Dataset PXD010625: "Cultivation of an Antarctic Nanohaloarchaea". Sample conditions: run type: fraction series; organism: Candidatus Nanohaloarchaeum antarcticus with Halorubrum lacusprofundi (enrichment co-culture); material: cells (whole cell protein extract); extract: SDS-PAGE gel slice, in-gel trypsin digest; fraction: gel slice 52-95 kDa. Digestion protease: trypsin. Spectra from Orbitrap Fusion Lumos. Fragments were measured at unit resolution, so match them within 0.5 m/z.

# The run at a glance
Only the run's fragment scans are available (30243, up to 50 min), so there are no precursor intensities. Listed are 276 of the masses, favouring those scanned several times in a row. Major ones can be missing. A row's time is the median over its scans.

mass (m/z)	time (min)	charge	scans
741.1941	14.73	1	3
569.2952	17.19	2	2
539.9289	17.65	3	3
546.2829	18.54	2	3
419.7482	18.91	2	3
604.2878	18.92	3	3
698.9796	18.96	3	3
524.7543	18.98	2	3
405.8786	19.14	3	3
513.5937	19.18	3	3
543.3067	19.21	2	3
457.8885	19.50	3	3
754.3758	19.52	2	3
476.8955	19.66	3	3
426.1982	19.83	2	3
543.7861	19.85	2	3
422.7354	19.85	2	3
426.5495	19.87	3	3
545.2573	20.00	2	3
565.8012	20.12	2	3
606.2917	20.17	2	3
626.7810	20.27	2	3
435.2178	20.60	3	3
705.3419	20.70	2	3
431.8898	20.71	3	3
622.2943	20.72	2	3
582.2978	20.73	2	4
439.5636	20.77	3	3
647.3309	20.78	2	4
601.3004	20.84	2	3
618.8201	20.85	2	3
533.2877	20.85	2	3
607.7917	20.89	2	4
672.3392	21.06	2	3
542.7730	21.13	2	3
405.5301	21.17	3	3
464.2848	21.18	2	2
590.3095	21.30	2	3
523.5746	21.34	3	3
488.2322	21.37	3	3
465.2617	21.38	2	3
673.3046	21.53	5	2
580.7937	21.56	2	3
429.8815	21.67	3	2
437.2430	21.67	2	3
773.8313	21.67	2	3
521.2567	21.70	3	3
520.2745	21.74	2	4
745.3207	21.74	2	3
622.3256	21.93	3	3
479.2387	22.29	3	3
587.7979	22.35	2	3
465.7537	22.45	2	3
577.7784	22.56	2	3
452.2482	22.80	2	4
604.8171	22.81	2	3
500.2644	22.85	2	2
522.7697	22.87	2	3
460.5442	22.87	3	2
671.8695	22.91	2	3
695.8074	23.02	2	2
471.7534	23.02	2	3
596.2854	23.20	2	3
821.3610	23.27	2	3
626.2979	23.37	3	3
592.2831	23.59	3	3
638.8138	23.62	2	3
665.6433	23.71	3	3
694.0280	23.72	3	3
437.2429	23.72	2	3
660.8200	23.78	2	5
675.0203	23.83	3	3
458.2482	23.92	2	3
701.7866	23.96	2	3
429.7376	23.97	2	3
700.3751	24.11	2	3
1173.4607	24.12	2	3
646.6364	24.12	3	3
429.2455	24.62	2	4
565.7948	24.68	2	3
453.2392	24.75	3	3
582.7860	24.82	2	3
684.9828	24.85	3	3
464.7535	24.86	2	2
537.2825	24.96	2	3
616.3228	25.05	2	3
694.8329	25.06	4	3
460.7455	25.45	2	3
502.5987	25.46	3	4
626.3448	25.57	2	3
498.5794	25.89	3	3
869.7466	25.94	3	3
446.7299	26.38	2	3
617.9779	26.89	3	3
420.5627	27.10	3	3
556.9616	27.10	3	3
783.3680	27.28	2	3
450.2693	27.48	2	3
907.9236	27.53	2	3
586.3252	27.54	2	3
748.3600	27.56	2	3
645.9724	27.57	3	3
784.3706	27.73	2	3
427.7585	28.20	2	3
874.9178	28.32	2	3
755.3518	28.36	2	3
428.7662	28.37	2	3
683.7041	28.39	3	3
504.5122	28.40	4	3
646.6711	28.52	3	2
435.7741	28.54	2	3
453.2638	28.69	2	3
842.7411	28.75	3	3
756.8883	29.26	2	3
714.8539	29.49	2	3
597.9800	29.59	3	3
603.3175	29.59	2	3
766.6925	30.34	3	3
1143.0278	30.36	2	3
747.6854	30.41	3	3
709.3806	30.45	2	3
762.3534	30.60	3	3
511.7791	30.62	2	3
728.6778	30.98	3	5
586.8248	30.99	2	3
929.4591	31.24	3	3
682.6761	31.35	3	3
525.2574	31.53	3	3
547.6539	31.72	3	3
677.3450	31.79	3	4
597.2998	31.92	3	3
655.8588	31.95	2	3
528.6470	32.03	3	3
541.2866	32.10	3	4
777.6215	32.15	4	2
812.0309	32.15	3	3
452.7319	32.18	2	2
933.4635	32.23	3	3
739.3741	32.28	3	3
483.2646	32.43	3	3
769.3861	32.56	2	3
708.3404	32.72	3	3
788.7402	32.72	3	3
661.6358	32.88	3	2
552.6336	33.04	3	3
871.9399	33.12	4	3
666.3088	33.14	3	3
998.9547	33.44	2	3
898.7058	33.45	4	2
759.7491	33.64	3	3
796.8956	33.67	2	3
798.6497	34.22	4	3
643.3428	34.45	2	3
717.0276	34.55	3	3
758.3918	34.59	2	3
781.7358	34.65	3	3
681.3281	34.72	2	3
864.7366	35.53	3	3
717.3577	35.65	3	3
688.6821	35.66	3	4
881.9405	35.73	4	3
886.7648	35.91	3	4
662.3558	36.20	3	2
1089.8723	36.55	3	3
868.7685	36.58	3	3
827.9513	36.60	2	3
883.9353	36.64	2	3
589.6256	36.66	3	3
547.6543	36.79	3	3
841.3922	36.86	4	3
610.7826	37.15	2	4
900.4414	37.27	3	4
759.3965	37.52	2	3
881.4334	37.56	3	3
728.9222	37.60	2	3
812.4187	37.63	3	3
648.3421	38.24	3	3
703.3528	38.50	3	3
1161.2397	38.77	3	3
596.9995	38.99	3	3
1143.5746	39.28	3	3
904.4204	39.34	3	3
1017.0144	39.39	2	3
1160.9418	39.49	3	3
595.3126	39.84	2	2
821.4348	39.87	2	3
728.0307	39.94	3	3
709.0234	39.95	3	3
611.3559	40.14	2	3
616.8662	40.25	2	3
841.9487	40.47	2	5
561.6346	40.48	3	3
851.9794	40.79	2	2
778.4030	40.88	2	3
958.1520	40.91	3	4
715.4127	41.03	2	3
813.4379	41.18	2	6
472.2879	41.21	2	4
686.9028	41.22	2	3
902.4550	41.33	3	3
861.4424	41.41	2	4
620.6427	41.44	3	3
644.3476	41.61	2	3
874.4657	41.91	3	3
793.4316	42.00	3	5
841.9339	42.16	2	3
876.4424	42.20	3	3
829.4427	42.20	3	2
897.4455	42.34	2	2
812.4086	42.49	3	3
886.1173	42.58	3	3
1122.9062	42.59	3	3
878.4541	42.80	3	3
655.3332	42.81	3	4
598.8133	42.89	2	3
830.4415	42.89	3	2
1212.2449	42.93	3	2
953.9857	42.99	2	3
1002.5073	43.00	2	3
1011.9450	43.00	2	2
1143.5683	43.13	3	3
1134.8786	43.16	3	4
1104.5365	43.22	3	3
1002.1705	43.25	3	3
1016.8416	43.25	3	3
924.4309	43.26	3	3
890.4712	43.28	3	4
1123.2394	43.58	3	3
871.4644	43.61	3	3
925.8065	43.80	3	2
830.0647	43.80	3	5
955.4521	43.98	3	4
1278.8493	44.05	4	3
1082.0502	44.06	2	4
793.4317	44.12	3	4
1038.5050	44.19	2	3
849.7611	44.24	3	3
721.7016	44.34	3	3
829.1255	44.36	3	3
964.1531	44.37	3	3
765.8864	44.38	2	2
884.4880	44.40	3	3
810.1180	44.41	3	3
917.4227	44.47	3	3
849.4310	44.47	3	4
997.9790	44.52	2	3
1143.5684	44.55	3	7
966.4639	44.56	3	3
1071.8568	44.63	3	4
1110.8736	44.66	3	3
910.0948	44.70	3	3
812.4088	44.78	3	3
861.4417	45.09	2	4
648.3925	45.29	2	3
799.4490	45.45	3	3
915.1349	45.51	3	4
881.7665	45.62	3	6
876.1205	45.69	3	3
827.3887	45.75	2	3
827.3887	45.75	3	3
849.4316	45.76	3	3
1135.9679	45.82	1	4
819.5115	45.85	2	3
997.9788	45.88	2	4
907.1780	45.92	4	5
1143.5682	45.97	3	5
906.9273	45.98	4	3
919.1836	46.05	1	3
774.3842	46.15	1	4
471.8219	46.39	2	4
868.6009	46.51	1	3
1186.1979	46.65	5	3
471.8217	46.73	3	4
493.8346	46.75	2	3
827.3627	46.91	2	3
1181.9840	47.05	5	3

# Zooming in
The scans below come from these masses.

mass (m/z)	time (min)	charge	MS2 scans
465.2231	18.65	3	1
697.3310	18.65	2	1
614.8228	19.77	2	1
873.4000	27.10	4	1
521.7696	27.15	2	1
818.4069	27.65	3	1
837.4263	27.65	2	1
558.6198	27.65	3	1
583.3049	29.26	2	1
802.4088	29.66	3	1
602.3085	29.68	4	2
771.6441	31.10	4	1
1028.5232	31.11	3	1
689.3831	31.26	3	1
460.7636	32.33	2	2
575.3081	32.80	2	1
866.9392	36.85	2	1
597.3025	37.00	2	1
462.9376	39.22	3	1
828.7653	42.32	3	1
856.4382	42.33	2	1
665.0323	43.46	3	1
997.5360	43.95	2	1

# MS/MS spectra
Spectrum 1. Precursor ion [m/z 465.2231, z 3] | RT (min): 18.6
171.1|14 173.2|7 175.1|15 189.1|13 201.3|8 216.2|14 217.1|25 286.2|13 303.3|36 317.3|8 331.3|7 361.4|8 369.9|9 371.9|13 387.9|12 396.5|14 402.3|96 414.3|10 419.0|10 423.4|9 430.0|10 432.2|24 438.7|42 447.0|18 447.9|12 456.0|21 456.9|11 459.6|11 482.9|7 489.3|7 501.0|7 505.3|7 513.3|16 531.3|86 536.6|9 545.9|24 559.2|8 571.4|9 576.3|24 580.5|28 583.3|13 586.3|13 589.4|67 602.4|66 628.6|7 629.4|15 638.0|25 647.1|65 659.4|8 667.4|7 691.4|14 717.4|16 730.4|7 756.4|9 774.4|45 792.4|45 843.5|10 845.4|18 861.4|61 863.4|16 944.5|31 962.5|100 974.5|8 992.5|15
Peaks accounted for:
962.5 → y(9)
402.3 → y(3)
531.3 → y(4)
589.4 → y(11) 2+
602.4 → y(5)
647.1 → y(12) 2+
861.4 → y(8)
792.4 → b(8)
774.4 → y(7)
303.3 → y(2)
580.5 → y(11)-H2O 2+
217.1 → b(2)
432.2 → b(4) or b(9) 2+
545.9 → y(10) 2+
845.4 → b(9)-H2O
513.3 → y(4)-H2O
717.4 → y(6)
863.4 → b(9)
992.5 → b(10)
175.1 → y(1)
189.1 → a(2)
286.2 → b(3)-H2O or y(2)-NH3
387.9 → y(7) 2+ or b(8)-H2O 2+
459.6 → p-H2O 3+
414.3 → b(4)-H2O
756.4 → y(7)-H2O
423.4 → b(9)-H2O 2+
659.4 → b(7)-H2O
505.3 → a(5)
Putative peptide: TDSKTSGDAEVQR
Chance of being right: 99%
Also possible: -

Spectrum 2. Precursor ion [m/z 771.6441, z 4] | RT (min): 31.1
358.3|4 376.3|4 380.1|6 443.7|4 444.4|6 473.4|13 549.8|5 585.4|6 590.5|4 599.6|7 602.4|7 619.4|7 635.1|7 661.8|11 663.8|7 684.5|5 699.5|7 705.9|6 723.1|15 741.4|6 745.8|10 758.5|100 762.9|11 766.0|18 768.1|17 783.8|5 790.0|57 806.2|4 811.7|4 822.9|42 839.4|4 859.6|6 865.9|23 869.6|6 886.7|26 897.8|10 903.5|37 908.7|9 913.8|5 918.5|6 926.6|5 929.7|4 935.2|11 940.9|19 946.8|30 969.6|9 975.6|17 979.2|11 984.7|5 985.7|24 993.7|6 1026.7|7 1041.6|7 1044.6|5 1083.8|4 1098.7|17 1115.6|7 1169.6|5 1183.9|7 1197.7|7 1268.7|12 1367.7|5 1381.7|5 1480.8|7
Peaks accounted for:
758.5 → y(8)
822.9 → b(15) 2+ or y(25) 3+
903.5 → y(27) 3+
886.7 → y(9)
985.7 → y(10)
865.9 → y(26) 3+
766.0 → y(23) 3+
1098.7 → y(11)
975.6 → y(29) 3+
723.1 → y(22) 3+
1268.7 → y(13)
935.2 → b(18)-H2O 2+
661.8 → y(20) 3+
908.7 → b(17) 2+
599.6 → y(12) 2+
602.4 → b(5)-NH3
1183.9 → y(24) 2+
1197.7 → y(12)
619.4 → b(5)
635.1 → y(13) 2+
993.7 → b(19) 2+
869.6 → y(9)-NH3
918.5 → b(8)
913.8 → y(19) 2+
376.3 → b(3)
590.5 → y(6)
1083.8 → y(22) 2+
Putative peptide: C[+57.0215]SQNEVAEALREQGADGAVIVKPAGSASIR
Chance of being right: 99%
Also possible: -

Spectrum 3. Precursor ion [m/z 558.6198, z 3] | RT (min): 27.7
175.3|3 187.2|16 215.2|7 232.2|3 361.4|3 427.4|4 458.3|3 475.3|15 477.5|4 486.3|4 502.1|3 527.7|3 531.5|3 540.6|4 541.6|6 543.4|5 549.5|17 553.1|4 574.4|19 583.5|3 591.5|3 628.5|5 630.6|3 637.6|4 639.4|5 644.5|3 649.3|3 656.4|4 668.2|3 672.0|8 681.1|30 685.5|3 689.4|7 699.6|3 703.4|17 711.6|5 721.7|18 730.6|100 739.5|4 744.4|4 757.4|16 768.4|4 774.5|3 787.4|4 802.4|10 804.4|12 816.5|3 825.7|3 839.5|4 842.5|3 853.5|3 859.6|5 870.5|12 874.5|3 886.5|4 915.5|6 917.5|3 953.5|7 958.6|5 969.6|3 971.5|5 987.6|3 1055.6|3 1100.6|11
Peaks accounted for:
730.6 → y(13) 2+
681.1 → y(12) 2+
574.4 → y(5)
721.7 → y(13)-H2O 2+ or b(13) 2+
703.4 → y(6)
757.4 → b(7)
187.2 → a(2)
475.3 → y(4)
870.5 → b(8)
804.4 → y(7)
1100.6 → b(10)
672.0 → y(12)-H2O 2+
953.5 → b(9)-H2O
971.5 → b(9)
486.3 → b(9) 2+
787.4 → y(7)-NH3
637.6 → y(11) 2+
917.5 → y(8)
361.4 → y(3)
853.5 → b(8)-NH3
458.3 → y(4)-NH3
232.2 → y(2)
175.3 → y(1)
Putative peptide: DVVSRAELTEVNEGR
Chance of being right: 99%
Also possible: -

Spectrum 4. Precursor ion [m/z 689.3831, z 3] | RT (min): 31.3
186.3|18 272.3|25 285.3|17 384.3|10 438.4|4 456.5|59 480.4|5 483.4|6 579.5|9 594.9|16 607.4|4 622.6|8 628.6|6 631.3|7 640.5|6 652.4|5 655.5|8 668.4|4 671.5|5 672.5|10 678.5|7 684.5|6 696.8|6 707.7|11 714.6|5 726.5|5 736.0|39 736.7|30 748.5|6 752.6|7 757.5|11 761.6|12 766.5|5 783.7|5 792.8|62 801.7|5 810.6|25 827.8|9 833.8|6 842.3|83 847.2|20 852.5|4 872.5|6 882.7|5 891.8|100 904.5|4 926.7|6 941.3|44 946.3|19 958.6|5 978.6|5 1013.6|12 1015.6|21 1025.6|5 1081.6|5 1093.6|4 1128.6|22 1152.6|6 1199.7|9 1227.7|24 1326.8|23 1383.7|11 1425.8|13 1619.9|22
Peaks accounted for:
891.8 → y(17) 2+
842.3 → y(16) 2+
792.8 → y(15) 2+
456.5 → y(4)
941.3 → y(18) 2+
736.0 → y(14) 2+
186.3 → b(2)
285.3 → b(3)
594.9 → y(17) 3+
707.7 → y(13) 2+
757.5 → y(7)
384.3 → b(4)
579.5 → b(6)-NH3
655.5 → b(13) 2+
483.4 → b(5)
872.5 → y(8)
748.5 → b(15) 2+
882.7 → y(17)-H2O 2+
783.7 → y(15)-H2O 2+
652.4 → y(6)-H2O
438.4 → y(4)-H2O
Putative peptide: GQVVVIGATNRVDSVDPALR
Chance of being right: 99%
Also possible: -

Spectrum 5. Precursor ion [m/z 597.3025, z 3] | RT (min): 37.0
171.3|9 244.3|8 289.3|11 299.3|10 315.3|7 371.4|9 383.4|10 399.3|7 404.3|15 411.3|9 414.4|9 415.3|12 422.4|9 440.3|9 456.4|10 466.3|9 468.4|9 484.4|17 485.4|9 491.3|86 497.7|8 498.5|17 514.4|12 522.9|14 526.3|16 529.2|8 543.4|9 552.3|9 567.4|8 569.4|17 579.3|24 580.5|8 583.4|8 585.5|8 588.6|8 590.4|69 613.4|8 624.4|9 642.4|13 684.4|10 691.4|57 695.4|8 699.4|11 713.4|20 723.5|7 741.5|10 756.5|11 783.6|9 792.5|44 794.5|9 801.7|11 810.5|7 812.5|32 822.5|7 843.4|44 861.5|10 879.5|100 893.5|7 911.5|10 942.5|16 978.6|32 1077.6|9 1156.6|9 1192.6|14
Peaks accounted for:
879.5 → y(8)
491.3 → y(4)
590.4 → y(5)
691.4 → y(6)
792.5 → y(7)
978.6 → y(9)
812.5 → b(8)
713.4 → b(7)
404.3 → y(3)
1192.6 → y(11)
801.7 → y(15)-H2O 2+
911.5 → b(9)
861.5 → y(8)-H2O
456.4 → b(9) 2+
299.3 → b(3)
468.4 → b(5)-NH3
171.3 → b(2)
414.4 → b(4)
440.3 → y(8) 2+
1077.6 → y(10)
794.5 → b(8)-H2O
695.4 → b(7)-H2O
893.5 → b(9)-H2O
810.5 → y(15) 2+
Putative peptide: GIQDAIDVVSTTVSD[+57.0215]GR
Chance of being right: 65%
Also possible: -

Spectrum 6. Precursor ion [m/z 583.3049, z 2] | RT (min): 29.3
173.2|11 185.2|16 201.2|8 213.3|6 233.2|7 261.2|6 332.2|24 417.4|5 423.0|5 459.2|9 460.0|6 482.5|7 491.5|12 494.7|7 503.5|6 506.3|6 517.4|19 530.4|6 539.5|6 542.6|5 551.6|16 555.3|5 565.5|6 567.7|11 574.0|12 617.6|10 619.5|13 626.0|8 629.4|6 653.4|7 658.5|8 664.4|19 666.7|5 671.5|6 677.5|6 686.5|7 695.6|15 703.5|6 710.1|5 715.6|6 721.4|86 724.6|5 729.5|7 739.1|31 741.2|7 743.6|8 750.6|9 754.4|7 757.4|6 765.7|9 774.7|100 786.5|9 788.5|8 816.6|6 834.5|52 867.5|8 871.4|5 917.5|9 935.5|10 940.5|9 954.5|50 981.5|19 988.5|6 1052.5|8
Peaks accounted for:
721.4 → y(8)
834.5 → y(9)
332.2 → b(3) or y(4)
517.4 → y(6)
664.4 → y(7)
981.5 → y(10)
185.2 → b(2)
491.5 → y(10) 2+
1052.5 → y(11)
261.2 → y(3)
703.5 → y(8)-H2O
417.4 → a(4)
Putative peptide: LAM[+15.9949]IGFGQAGGK
Chance of being right: 99%
Also possible: -

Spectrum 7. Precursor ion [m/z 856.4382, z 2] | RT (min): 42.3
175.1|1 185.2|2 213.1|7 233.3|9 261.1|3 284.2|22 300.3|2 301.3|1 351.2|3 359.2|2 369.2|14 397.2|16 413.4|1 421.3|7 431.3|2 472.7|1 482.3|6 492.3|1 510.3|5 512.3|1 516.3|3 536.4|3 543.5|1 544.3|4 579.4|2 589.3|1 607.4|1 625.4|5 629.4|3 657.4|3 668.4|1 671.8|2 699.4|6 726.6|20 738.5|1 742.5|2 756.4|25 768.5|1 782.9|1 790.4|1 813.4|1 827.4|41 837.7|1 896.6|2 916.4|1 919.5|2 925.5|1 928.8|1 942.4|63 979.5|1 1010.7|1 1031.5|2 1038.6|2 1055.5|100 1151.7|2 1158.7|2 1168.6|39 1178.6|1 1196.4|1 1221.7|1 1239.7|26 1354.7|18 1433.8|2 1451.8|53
Peaks accounted for:
1055.5 → y(9)
942.4 → y(8)
1451.8 → y(13)
827.4 → y(7)
1168.6 → y(10)
1239.7 → y(11)
756.4 → y(6)
726.6 → y(13) 2+
1354.7 → y(12)
233.3 → a(2)
421.3 → y(3)
699.4 → y(5)
544.3 → b(5)
536.4 → y(4)
657.4 → b(6)
629.4 → a(6)
516.3 → a(5)
261.1 → b(2)
1038.6 → y(9)-NH3
Putative peptide: FLPDAILDAGYDFVR
Chance of being right: 99%
Also possible: -

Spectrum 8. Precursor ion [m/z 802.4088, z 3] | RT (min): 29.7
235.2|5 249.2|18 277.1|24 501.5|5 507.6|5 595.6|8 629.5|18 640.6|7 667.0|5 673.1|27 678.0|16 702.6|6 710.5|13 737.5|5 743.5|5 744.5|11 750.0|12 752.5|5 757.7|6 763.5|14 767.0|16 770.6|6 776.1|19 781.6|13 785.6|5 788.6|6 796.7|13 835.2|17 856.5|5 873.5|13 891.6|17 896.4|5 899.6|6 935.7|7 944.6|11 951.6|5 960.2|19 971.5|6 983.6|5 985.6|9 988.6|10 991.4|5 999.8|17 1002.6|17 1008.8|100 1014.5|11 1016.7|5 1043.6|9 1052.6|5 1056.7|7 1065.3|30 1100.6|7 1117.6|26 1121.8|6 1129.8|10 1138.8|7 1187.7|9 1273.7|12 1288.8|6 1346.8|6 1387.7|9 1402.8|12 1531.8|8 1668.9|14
Peaks accounted for:
1008.8 → y(17) 2+
1065.3 → y(18) 2+
1117.6 → y(9)
277.1 → b(2)
960.2 → y(16) 2+
249.2 → a(2)
629.5 → y(5)
1002.6 → y(8)
891.6 → y(15) 2+
835.2 → y(14) 2+
1668.9 → y(14)
873.5 → y(7)
710.5 → y(18) 3+
796.7 → p-H2O 3+
1273.7 → y(11)
1402.8 → y(12)
744.5 → y(6)
985.6 → b(8)-H2O or y(8)-NH3
1531.8 → y(13)
595.6 → b(10) 2+
640.6 → y(16) 3+
1100.6 → y(9)-NH3
702.6 → b(12) 2+
1288.8 → b(11)
737.5 → b(6)
1016.7 → b(17) 2+
Putative peptide: YLLPHLHEEGVDEEDVRINK
Chance of being right: 99%
Also possible: -

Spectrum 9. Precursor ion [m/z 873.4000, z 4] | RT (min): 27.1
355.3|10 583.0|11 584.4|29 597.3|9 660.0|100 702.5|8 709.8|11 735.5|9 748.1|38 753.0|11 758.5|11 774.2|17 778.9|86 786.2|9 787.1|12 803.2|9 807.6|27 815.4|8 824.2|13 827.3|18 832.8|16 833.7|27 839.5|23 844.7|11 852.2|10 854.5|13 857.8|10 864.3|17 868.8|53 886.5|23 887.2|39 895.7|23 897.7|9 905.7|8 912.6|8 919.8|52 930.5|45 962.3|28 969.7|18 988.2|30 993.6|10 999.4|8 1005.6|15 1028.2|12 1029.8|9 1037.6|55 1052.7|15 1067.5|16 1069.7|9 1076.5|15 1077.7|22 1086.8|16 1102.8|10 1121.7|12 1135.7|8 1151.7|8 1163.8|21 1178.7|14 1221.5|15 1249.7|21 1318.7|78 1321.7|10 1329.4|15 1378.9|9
Peaks accounted for:
660.0 → y(12) 2+
1318.7 → y(12)
868.8 → p-H2O 4+
919.8 → y(25) 3+ or b(16) 2+
930.5 → y(8)
748.1 → y(20) 3+
988.2 → y(18) 2+
584.4 → y(5)
1077.7 → b(19)-H2O 2+
1249.7 → b(11)
1163.8 → b(21) 2+
1086.8 → b(19) 2+
1067.5 → y(9)
1052.7 → y(19) 2+
1221.5 → y(11)
1329.4 → y(24) 2+
1178.7 → y(21) 2+
1028.2 → b(18)-H2O 2+
787.1 → b(14) 2+
753.0 → y(14) 2+
758.5 → b(13) 2+
583.0 → y(10) 2+
857.8 → y(23) 3+
993.6 → b(17) 2+ or a(9)
1378.9 → y(25) 2+
815.4 → b(7)-H2O
Putative peptide: YTDPEKVSTIDHEGEHFSVPGPHGC[+57.0215]EPSPQR isolated at M+1
Chance of being right: 99%
Also possible: -

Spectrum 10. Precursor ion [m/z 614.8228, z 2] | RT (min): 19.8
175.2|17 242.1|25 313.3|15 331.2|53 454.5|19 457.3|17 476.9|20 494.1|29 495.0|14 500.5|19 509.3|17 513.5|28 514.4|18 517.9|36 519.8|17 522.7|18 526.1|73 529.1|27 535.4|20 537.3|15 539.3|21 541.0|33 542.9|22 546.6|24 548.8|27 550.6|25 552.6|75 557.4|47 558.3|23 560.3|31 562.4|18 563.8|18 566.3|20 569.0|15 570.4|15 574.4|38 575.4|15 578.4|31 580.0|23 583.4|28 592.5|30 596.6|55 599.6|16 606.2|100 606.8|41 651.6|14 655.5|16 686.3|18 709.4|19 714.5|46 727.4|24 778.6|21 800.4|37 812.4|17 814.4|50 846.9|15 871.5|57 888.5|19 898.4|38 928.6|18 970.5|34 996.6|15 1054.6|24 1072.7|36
Peaks accounted for:
606.2 → p-H2O 2+
526.1 → b(6)
331.2 → y(2)
574.4 → y(4)
898.4 → b(9)
242.1 → b(3)
1054.6 → b(10)
888.5 → y(7)
686.3 → y(5)-NH3
509.3 → b(6)-NH3
175.2 → y(1)
655.5 → b(7)
575.4 → y(4) isotope
313.3 → a(4) or y(2)-H2O
Putative peptide: AAVVANEQDRR
Chance of being right: 85%
Also possible: -

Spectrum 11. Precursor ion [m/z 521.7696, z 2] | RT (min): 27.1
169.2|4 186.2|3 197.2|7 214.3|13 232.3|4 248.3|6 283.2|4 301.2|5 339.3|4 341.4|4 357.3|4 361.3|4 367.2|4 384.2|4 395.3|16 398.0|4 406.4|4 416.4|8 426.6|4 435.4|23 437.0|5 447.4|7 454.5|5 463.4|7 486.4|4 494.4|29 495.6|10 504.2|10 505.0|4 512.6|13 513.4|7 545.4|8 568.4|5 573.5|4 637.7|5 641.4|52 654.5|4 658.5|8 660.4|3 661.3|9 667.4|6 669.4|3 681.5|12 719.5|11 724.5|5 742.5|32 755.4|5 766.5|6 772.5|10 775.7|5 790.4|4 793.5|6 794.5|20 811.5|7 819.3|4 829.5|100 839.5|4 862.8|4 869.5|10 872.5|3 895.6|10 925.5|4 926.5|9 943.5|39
Peaks accounted for:
829.5 → y(7)
641.4 → y(5)
943.5 → y(8)
742.5 → y(6)
494.4 → y(4)
794.5 → b(7)-NH3
395.3 → y(3)
214.3 → b(2)
495.6 → y(4) isotope
926.5 → y(8)-NH3
197.2 → b(2)-NH3
793.5 → b(7)-H2O
301.2 → b(3)
724.5 → y(6)-H2O
925.5 → y(8)-H2O
384.2 → b(4)-H2O
232.3 → y(2)
283.2 → b(3)-H2O
186.2 → a(2)
Putative peptide: VNSTFVYGR
Chance of being right: 99%
Also possible: -

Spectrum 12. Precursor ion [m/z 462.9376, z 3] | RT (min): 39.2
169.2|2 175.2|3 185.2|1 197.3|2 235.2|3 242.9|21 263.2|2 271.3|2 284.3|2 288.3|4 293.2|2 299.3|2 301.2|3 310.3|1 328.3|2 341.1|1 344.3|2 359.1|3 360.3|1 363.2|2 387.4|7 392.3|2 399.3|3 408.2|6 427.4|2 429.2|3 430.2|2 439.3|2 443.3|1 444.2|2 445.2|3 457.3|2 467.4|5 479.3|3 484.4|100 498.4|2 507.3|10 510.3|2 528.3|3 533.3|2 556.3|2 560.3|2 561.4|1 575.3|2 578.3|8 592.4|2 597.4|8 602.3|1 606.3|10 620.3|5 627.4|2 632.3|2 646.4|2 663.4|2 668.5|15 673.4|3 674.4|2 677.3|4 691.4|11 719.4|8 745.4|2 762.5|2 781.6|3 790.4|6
Peaks accounted for:
484.4 → y(4)
242.9 → y(4) 2+
668.5 → y(6)
691.4 → a(6)
606.3 → b(5)
507.3 → b(4)
719.4 → b(6)
597.4 → y(5)
578.3 → a(5)
387.4 → y(3)
790.4 → b(7)
467.4 → y(4)-NH3
288.3 → y(2)
781.6 → y(7)
175.2 → y(1)
479.3 → a(4)
235.2 → a(2)
263.2 → b(2)
Putative peptide: VYEDVLAIPVLR
Chance of being right: 99%
Also possible: -

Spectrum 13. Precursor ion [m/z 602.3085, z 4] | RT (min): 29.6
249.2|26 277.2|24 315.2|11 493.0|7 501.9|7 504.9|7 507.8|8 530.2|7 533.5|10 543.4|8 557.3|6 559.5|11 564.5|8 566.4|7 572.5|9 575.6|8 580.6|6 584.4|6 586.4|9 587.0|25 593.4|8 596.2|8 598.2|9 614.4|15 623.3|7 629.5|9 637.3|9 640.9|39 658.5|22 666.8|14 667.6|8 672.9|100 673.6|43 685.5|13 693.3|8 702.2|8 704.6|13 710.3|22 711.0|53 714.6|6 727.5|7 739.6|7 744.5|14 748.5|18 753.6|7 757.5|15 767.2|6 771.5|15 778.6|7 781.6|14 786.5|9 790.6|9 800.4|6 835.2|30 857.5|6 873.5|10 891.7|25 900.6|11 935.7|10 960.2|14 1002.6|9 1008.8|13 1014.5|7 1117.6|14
Peaks accounted for:
672.9 → y(17) 3+
835.2 → y(14) 2+
249.2 → a(2)
891.7 → y(15) 2+
277.2 → b(2)
960.2 → y(16) 2+
744.5 → y(6)
1117.6 → y(9)
1008.8 → y(17) 2+
315.2 → y(5) 2+
559.5 → y(9) 2+
873.5 → y(7)
629.5 → y(5)
637.3 → y(11) 2+
1002.6 → y(8)
586.4 → b(10)-H2O 2+
501.9 → y(8) 2+
727.5 → y(6)-NH3
767.2 → b(13) 2+
Putative peptide: YLLPHLHEEGVDEEDVRINK isolated at M+1
Chance of being right: 95%
Also possible: -

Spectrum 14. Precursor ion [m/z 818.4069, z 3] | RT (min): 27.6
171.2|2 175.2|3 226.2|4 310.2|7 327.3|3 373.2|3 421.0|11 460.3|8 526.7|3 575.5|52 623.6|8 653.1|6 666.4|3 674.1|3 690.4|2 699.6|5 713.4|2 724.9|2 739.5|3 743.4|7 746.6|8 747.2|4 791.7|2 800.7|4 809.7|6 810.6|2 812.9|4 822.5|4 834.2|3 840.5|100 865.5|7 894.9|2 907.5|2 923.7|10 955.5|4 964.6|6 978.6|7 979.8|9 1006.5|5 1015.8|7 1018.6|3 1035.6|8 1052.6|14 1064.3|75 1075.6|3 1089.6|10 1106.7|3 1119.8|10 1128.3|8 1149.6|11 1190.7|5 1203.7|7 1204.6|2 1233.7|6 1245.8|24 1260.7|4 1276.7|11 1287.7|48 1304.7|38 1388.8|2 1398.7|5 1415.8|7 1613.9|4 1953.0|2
Peaks accounted for:
840.5 → y(8)
1064.3 → y(21) 2+
575.5 → y(11) 2+ or y(5)
1304.7 → b(13)
1052.6 → y(10)
421.0 → y(8) 2+
1276.7 → a(13)
1149.6 → y(11)
923.7 → y(18) 2+
979.8 → y(19) 2+
1128.3 → y(22) 2+
746.6 → y(22)-H2O 3+
460.3 → y(4)
1035.6 → y(10)-NH3
1203.7 → y(12)-NH3
743.4 → y(7)
1015.8 → y(20) 2+
310.2 → b(3)-NH3
653.1 → b(13) 2+
1233.7 → b(12)
1006.5 → y(20)-H2O 2+
1613.9 → b(16)
822.5 → y(8)-H2O
955.5 → y(9)
327.3 → b(3)
175.2 → y(1)
1388.8 → y(14)
1204.6 → y(12)-NH3 isotope
894.9 → y(17) 2+
171.2 → a(2)
Putative peptide: TPQPAIGDREPAAPPDPPADAVDR
Chance of being right: 99%
Also possible: -

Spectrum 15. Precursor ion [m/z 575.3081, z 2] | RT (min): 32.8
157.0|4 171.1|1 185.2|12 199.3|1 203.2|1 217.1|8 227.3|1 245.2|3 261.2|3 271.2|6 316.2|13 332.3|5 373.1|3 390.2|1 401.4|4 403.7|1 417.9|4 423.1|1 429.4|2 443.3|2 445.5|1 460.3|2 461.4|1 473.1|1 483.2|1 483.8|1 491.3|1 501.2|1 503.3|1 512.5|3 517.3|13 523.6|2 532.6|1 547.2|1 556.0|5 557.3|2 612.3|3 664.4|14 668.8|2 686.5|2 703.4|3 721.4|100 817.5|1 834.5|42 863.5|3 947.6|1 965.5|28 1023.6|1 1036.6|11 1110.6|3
Relative to scan 6, this peptide measures about 15.99 Da lighter. The peaks in common include that scan's b(2), y(3), y(6), y(7), y(8) and y(9). Shifted by that mass: scan 6's y(10) to 965.5, y(11) to 1036.6.
Peaks accounted for:
721.4 → y(8)
834.5 → y(9)
965.5 → y(10)
664.4 → y(7)
517.3 → y(6)
316.2 → b(3)
185.2 → b(2)
1036.6 → y(11)
332.3 → y(4)
417.9 → y(9) 2+
157.0 → a(2)
401.4 → a(4)
703.4 → y(8)-H2O
261.2 → y(3)
460.3 → y(5)
Putative peptide: LAMIGFGQAGGK
Chance of being right: 99%
Also possible: -

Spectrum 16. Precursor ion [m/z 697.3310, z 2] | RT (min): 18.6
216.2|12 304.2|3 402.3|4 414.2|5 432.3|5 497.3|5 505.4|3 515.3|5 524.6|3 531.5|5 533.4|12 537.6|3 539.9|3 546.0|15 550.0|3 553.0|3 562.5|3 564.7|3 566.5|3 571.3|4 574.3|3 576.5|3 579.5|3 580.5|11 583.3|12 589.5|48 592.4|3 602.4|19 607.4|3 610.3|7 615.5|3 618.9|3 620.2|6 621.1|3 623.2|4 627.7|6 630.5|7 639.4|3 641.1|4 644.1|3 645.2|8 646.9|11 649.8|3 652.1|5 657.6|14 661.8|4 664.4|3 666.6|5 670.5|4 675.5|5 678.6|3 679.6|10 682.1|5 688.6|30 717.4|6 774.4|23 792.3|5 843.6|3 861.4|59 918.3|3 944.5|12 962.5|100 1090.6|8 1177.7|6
The same neutral mass as scan 1, at another charge and at about the same time. The peaks in common include that scan's y(5), y(6), y(7), y(8), y(9), y(10) 2+, y(11) 2+ and y(12) 2+.
Peaks accounted for:
962.5 → y(9)
861.4 → y(8)
589.5 → y(11) 2+
688.6 → p-H2O 2+
774.4 → y(7)
602.4 → y(5)
546.0 → y(10) 2+
533.4 → b(5)
944.5 → y(9)-H2O
580.5 → y(11)-H2O 2+
646.9 → y(12) 2+
1090.6 → y(10)
1177.7 → y(11)
717.4 → y(6)
792.3 → b(8)
531.5 → y(4)
515.3 → b(5)-H2O
432.3 → b(4)
414.2 → b(4)-H2O
402.3 → y(3)
505.4 → a(5)
304.2 → b(3)
Putative peptide: TDSKTSGDAEVQR
Chance of being right: 99%
Also possible: -

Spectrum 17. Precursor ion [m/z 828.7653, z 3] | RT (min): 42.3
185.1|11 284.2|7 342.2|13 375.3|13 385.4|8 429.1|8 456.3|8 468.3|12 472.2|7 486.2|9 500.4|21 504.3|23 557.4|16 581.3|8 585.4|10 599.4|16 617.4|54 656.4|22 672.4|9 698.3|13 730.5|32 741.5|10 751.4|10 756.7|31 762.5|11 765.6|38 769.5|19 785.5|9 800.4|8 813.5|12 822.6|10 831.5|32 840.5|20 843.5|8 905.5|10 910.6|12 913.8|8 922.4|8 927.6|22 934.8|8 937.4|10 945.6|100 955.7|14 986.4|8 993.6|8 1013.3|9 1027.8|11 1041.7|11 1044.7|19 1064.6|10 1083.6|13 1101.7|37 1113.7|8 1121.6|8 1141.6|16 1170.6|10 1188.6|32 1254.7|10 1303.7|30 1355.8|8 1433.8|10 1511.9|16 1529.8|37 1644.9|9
Peaks accounted for:
945.6 → y(8)
617.4 → y(5)
765.6 → y(14) 2+
1529.8 → y(14)
1101.7 → y(10)
831.5 → y(7)
730.5 → y(6)
1188.6 → y(11)
756.7 → y(14)-H2O 2+
1303.7 → y(12)
504.3 → y(4)
656.4 → b(7)
927.6 → y(8)-H2O or a(10)
500.4 → b(5)
840.5 → b(9)
769.5 → b(8)
1044.7 → y(9)
1141.6 → y(22)-H2O 2+
599.4 → b(6) or y(5)-H2O
955.7 → b(10)
375.3 → y(3)
1083.6 → y(10)-H2O
813.5 → y(7)-H2O
1041.7 → y(20)-H2O 2+
185.1 → b(2)
741.5 → a(8)
751.4 → b(8)-H2O
1170.6 → y(11)-H2O
486.2 → y(4)-H2O
1644.9 → y(15)
385.4 → b(4)
581.3 → b(6)-H2O
472.2 → a(5)
284.2 → b(3)
Putative peptide: ALVTDVGLADPEDSGVNTLLESLR
Chance of being right: 99%
Also possible: -

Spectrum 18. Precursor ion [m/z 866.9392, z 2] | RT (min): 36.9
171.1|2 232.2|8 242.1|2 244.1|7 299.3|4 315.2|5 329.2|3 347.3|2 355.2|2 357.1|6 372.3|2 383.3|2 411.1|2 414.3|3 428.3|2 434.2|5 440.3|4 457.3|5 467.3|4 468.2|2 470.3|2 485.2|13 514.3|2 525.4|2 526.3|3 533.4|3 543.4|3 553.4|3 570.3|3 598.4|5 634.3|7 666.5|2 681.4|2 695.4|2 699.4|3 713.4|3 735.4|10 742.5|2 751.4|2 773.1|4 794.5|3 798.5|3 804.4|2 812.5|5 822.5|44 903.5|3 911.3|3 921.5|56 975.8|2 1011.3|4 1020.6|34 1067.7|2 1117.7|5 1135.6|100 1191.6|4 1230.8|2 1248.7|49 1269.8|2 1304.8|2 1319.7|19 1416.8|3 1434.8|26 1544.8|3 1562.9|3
Peaks accounted for:
1135.6 → y(11)
921.5 → y(9)
1248.7 → y(12)
822.5 → y(8)
1020.6 → y(10)
1434.8 → y(14)
1319.7 → y(13)
485.2 → b(5)
735.4 → y(7)
232.2 → y(2)
634.3 → y(6)
434.2 → y(4)
457.3 → a(5)
1117.7 → y(11)-H2O
598.4 → b(6)
812.5 → b(8)
467.3 → b(5)-H2O
299.3 → b(3)
570.3 → a(6)
903.5 → y(9)-H2O
533.4 → y(5)
713.4 → b(7)
414.3 → b(4)
1416.8 → y(14)-H2O
794.5 → b(8)-H2O
329.2 → y(3)-H2O
1562.9 → y(15)
1544.8 → y(15)-H2O
1230.8 → y(12)-H2O
347.3 → y(3)
804.4 → y(8)-H2O
695.4 → b(7)-H2O
171.1 → b(2)
Putative peptide: GIQDAIDVVSTTVSDGR
Chance of being right: 99%
Also possible: -

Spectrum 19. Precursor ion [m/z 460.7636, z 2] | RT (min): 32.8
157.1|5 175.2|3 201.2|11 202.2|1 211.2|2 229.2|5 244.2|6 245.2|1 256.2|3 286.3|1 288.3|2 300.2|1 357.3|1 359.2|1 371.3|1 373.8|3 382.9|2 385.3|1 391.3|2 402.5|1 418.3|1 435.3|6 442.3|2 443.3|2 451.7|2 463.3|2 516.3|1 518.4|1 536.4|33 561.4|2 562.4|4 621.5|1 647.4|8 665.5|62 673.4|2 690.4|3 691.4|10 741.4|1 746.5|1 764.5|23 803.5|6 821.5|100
Peaks accounted for:
821.5 → y(7)
665.5 → y(5)
536.4 → y(4)
764.5 → y(6)
647.4 → y(5)-H2O
435.3 → y(3)
803.5 → y(7)-H2O
175.2 → y(1)
256.2 → b(3)
Putative peptide: VGVETFLR
Chance of being right: 99%
Also possible: -

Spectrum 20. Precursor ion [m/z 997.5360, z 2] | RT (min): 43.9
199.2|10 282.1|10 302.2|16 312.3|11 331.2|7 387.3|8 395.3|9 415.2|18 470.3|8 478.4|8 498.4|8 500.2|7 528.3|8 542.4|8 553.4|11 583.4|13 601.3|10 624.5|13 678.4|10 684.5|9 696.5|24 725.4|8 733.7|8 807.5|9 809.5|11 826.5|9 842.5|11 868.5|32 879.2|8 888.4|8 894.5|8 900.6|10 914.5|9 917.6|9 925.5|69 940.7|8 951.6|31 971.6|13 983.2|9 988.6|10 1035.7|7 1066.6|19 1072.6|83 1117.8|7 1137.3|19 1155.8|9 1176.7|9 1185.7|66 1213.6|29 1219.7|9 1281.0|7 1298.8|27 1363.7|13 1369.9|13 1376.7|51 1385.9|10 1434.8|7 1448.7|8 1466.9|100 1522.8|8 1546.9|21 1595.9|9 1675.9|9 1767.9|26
Peaks accounted for:
1466.9 → y(14)
1072.6 → y(10)
925.5 → y(9)
1185.7 → y(11)
868.5 → y(8)
1298.8 → y(12)
1767.9 → y(17)
696.5 → b(7)
1369.9 → y(13)
624.5 → y(6)
553.4 → y(5)
809.5 → b(8)
988.6 → p-H2O 2+
199.2 → a(2)
678.4 → b(7)-H2O
1595.9 → y(15)
478.4 → y(4)-H2O
1448.7 → y(14)-H2O
528.3 → b(5)
331.2 → y(3)-H2O
1281.0 → y(12)-H2O
500.2 → a(5)
Putative peptide: IIN[+0.9840]GEPALLFGPFAGFTTK
Chance of being right: 95%
Also possible: -

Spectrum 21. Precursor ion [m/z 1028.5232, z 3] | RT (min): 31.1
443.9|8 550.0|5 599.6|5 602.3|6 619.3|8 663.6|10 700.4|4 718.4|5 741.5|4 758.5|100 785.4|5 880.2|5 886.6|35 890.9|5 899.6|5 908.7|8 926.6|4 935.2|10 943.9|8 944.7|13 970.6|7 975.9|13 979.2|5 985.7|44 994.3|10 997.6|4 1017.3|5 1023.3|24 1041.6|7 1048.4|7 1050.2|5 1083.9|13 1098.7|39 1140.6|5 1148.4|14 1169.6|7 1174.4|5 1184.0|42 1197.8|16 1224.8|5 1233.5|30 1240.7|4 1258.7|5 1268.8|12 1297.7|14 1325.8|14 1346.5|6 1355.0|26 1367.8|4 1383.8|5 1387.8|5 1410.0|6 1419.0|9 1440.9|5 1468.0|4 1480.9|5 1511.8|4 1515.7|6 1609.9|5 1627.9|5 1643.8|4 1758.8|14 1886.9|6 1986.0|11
Same neutral mass as scan 2, at another charge and at about the same time. The peaks in common include scan 2's y(9), y(10), y(11), y(12), y(12) 2+, y(13), y(22) 2+ and y(24) 2+.
Peaks accounted for:
758.5 → y(8)
985.7 → y(10)
1184.0 → y(24) 2+
1098.7 → y(11)
886.6 → y(9)
1233.5 → y(25) 2+
1355.0 → y(27) 2+ or b(27) 2+
1197.8 → y(12)
1325.8 → y(14)
1148.4 → y(23) 2+
1297.7 → y(26) 2+
1758.8 → b(16)
1083.9 → y(22) 2+
1268.8 → y(13)
1986.0 → b(19)
935.2 → b(18)-H2O 2+
663.6 → y(14) 2+
1419.0 → y(28) 2+
619.3 → b(5)
943.9 → b(18) 2+
908.7 → b(17) 2+
443.9 → y(9) 2+
1048.4 → y(21) 2+
1886.9 → b(18)
1515.7 → b(13)
602.3 → b(5)-NH3
899.6 → b(17)-H2O 2+
1258.7 → b(11)
550.0 → y(11) 2+
1050.2 → b(20) 2+
1387.8 → b(12)
599.6 → y(12) 2+
1440.9 → y(15)
718.4 → b(6)
1511.8 → y(16)
1240.7 → b(11)-H2O
741.5 → y(8)-NH3
700.4 → b(6)-H2O
1643.8 → b(15)
Putative peptide: C[+57.0215]SQNEVAEALREQGADGAVIVKPAGSASIR
Chance of being right: 99%
Also possible: -

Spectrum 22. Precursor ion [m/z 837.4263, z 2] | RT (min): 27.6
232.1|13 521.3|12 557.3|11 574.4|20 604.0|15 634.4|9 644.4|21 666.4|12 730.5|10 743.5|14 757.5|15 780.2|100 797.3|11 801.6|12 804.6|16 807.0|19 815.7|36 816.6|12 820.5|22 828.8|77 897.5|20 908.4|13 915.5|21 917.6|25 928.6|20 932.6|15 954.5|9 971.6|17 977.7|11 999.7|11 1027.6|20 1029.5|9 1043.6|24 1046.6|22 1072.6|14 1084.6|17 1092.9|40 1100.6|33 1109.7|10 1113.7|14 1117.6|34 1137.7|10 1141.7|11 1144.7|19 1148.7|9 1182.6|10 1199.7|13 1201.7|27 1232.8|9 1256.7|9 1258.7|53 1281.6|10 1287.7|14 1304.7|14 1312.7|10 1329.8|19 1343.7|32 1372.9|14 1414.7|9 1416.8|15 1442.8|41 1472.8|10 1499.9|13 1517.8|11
The same neutral mass as scan 3, in a different charge state and at about the same time. The peaks in common include scan 3's b(7), b(9), b(10), y(2), y(5), y(7), y(8) and y(13) 2+.
Peaks accounted for:
780.2 → y(14) 2+
828.8 → p-H2O 2+
1442.8 → b(13)
1117.6 → y(10)
1100.6 → b(10)
1343.7 → y(12)-NH3
917.6 → y(8)
1046.6 → y(9)
574.4 → y(5)
971.6 → b(9)
804.6 → y(7)
757.5 → b(7)
1072.6 → a(10)
1199.7 → b(11)
1499.9 → b(14)
232.1 → y(2)
557.3 → b(5)
1182.6 → b(11)-NH3
730.5 → y(13) 2+
1256.7 → y(11)-NH3
1414.7 → a(13)
1029.5 → y(9)-NH3
954.5 → b(9)-NH3
Putative peptide: DVVSRAELTEVNEGR
Chance of being right: 99%
Also possible: -

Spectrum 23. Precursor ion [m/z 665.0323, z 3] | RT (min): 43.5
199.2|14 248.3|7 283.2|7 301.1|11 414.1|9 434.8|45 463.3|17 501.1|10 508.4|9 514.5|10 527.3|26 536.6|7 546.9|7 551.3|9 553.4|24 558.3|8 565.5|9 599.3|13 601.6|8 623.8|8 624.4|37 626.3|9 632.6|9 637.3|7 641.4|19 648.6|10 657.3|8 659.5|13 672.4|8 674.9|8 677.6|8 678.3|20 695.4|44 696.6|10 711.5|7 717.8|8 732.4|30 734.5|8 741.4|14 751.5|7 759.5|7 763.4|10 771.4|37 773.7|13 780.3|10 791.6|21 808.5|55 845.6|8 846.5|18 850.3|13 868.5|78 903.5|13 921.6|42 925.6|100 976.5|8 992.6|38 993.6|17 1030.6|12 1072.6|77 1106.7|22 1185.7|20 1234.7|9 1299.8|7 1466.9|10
Compared with scan 20, this peptide measures about 0.98 Da lighter. Shared peaks include scan 20's y(5), y(8), y(9), y(10), y(11) and y(14).
Peaks accounted for:
925.6 → y(9)
868.5 → y(8)
1072.6 → y(10)
808.5 → b(8)
434.8 → y(8) 2+
695.4 → b(7)
921.6 → b(9)
624.4 → y(6) or b(6)
771.4 → y(7)
527.3 → b(5)
553.4 → y(5)
791.6 → b(8)-NH3
1185.7 → y(11)
678.3 → b(7)-NH3
463.3 → y(9) 2+
199.2 → a(2)
659.5 → p-H2O 3+
903.5 → b(9)-H2O
1466.9 → y(14)
696.6 → b(7) isotope
248.3 → y(2)
Putative peptide: IINGEPALLFGPFAGFTTK
Chance of being right: 99%
Also possible: -

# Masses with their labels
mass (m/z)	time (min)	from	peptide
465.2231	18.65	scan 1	TDSKTSGDAEVQR
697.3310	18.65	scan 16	TDSKTSGDAEVQR
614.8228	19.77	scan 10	AAVVANEQDRR
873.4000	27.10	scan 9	YTDPEKVSTIDHEGEHFSVPGPHGC[+57.0215]EPSPQR isolated at M+1
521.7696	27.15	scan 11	VNSTFVYGR
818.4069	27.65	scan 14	TPQPAIGDREPAAPPDPPADAVDR
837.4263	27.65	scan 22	DVVSRAELTEVNEGR
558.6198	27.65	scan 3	DVVSRAELTEVNEGR
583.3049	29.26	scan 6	LAM[+15.9949]IGFGQAGGK
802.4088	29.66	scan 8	YLLPHLHEEGVDEEDVRINK
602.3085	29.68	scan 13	YLLPHLHEEGVDEEDVRINK isolated at M+1
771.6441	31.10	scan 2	C[+57.0215]SQNEVAEALREQGADGAVIVKPAGSASIR
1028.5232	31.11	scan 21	C[+57.0215]SQNEVAEALREQGADGAVIVKPAGSASIR
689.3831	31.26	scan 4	GQVVVIGATNRVDSVDPALR
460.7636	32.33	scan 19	VGVETFLR
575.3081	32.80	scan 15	LAMIGFGQAGGK
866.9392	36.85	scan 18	GIQDAIDVVSTTVSDGR
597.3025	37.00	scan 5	GIQDAIDVVSTTVSD[+57.0215]GR (uncertain)
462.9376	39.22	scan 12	VYEDVLAIPVLR
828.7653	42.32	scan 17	ALVTDVGLADPEDSGVNTLLESLR
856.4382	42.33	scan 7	FLPDAILDAGYDFVR
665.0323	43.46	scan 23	IINGEPALLFGPFAGFTTK
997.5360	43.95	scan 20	IIN[+0.9840]GEPALLFGPFAGFTTK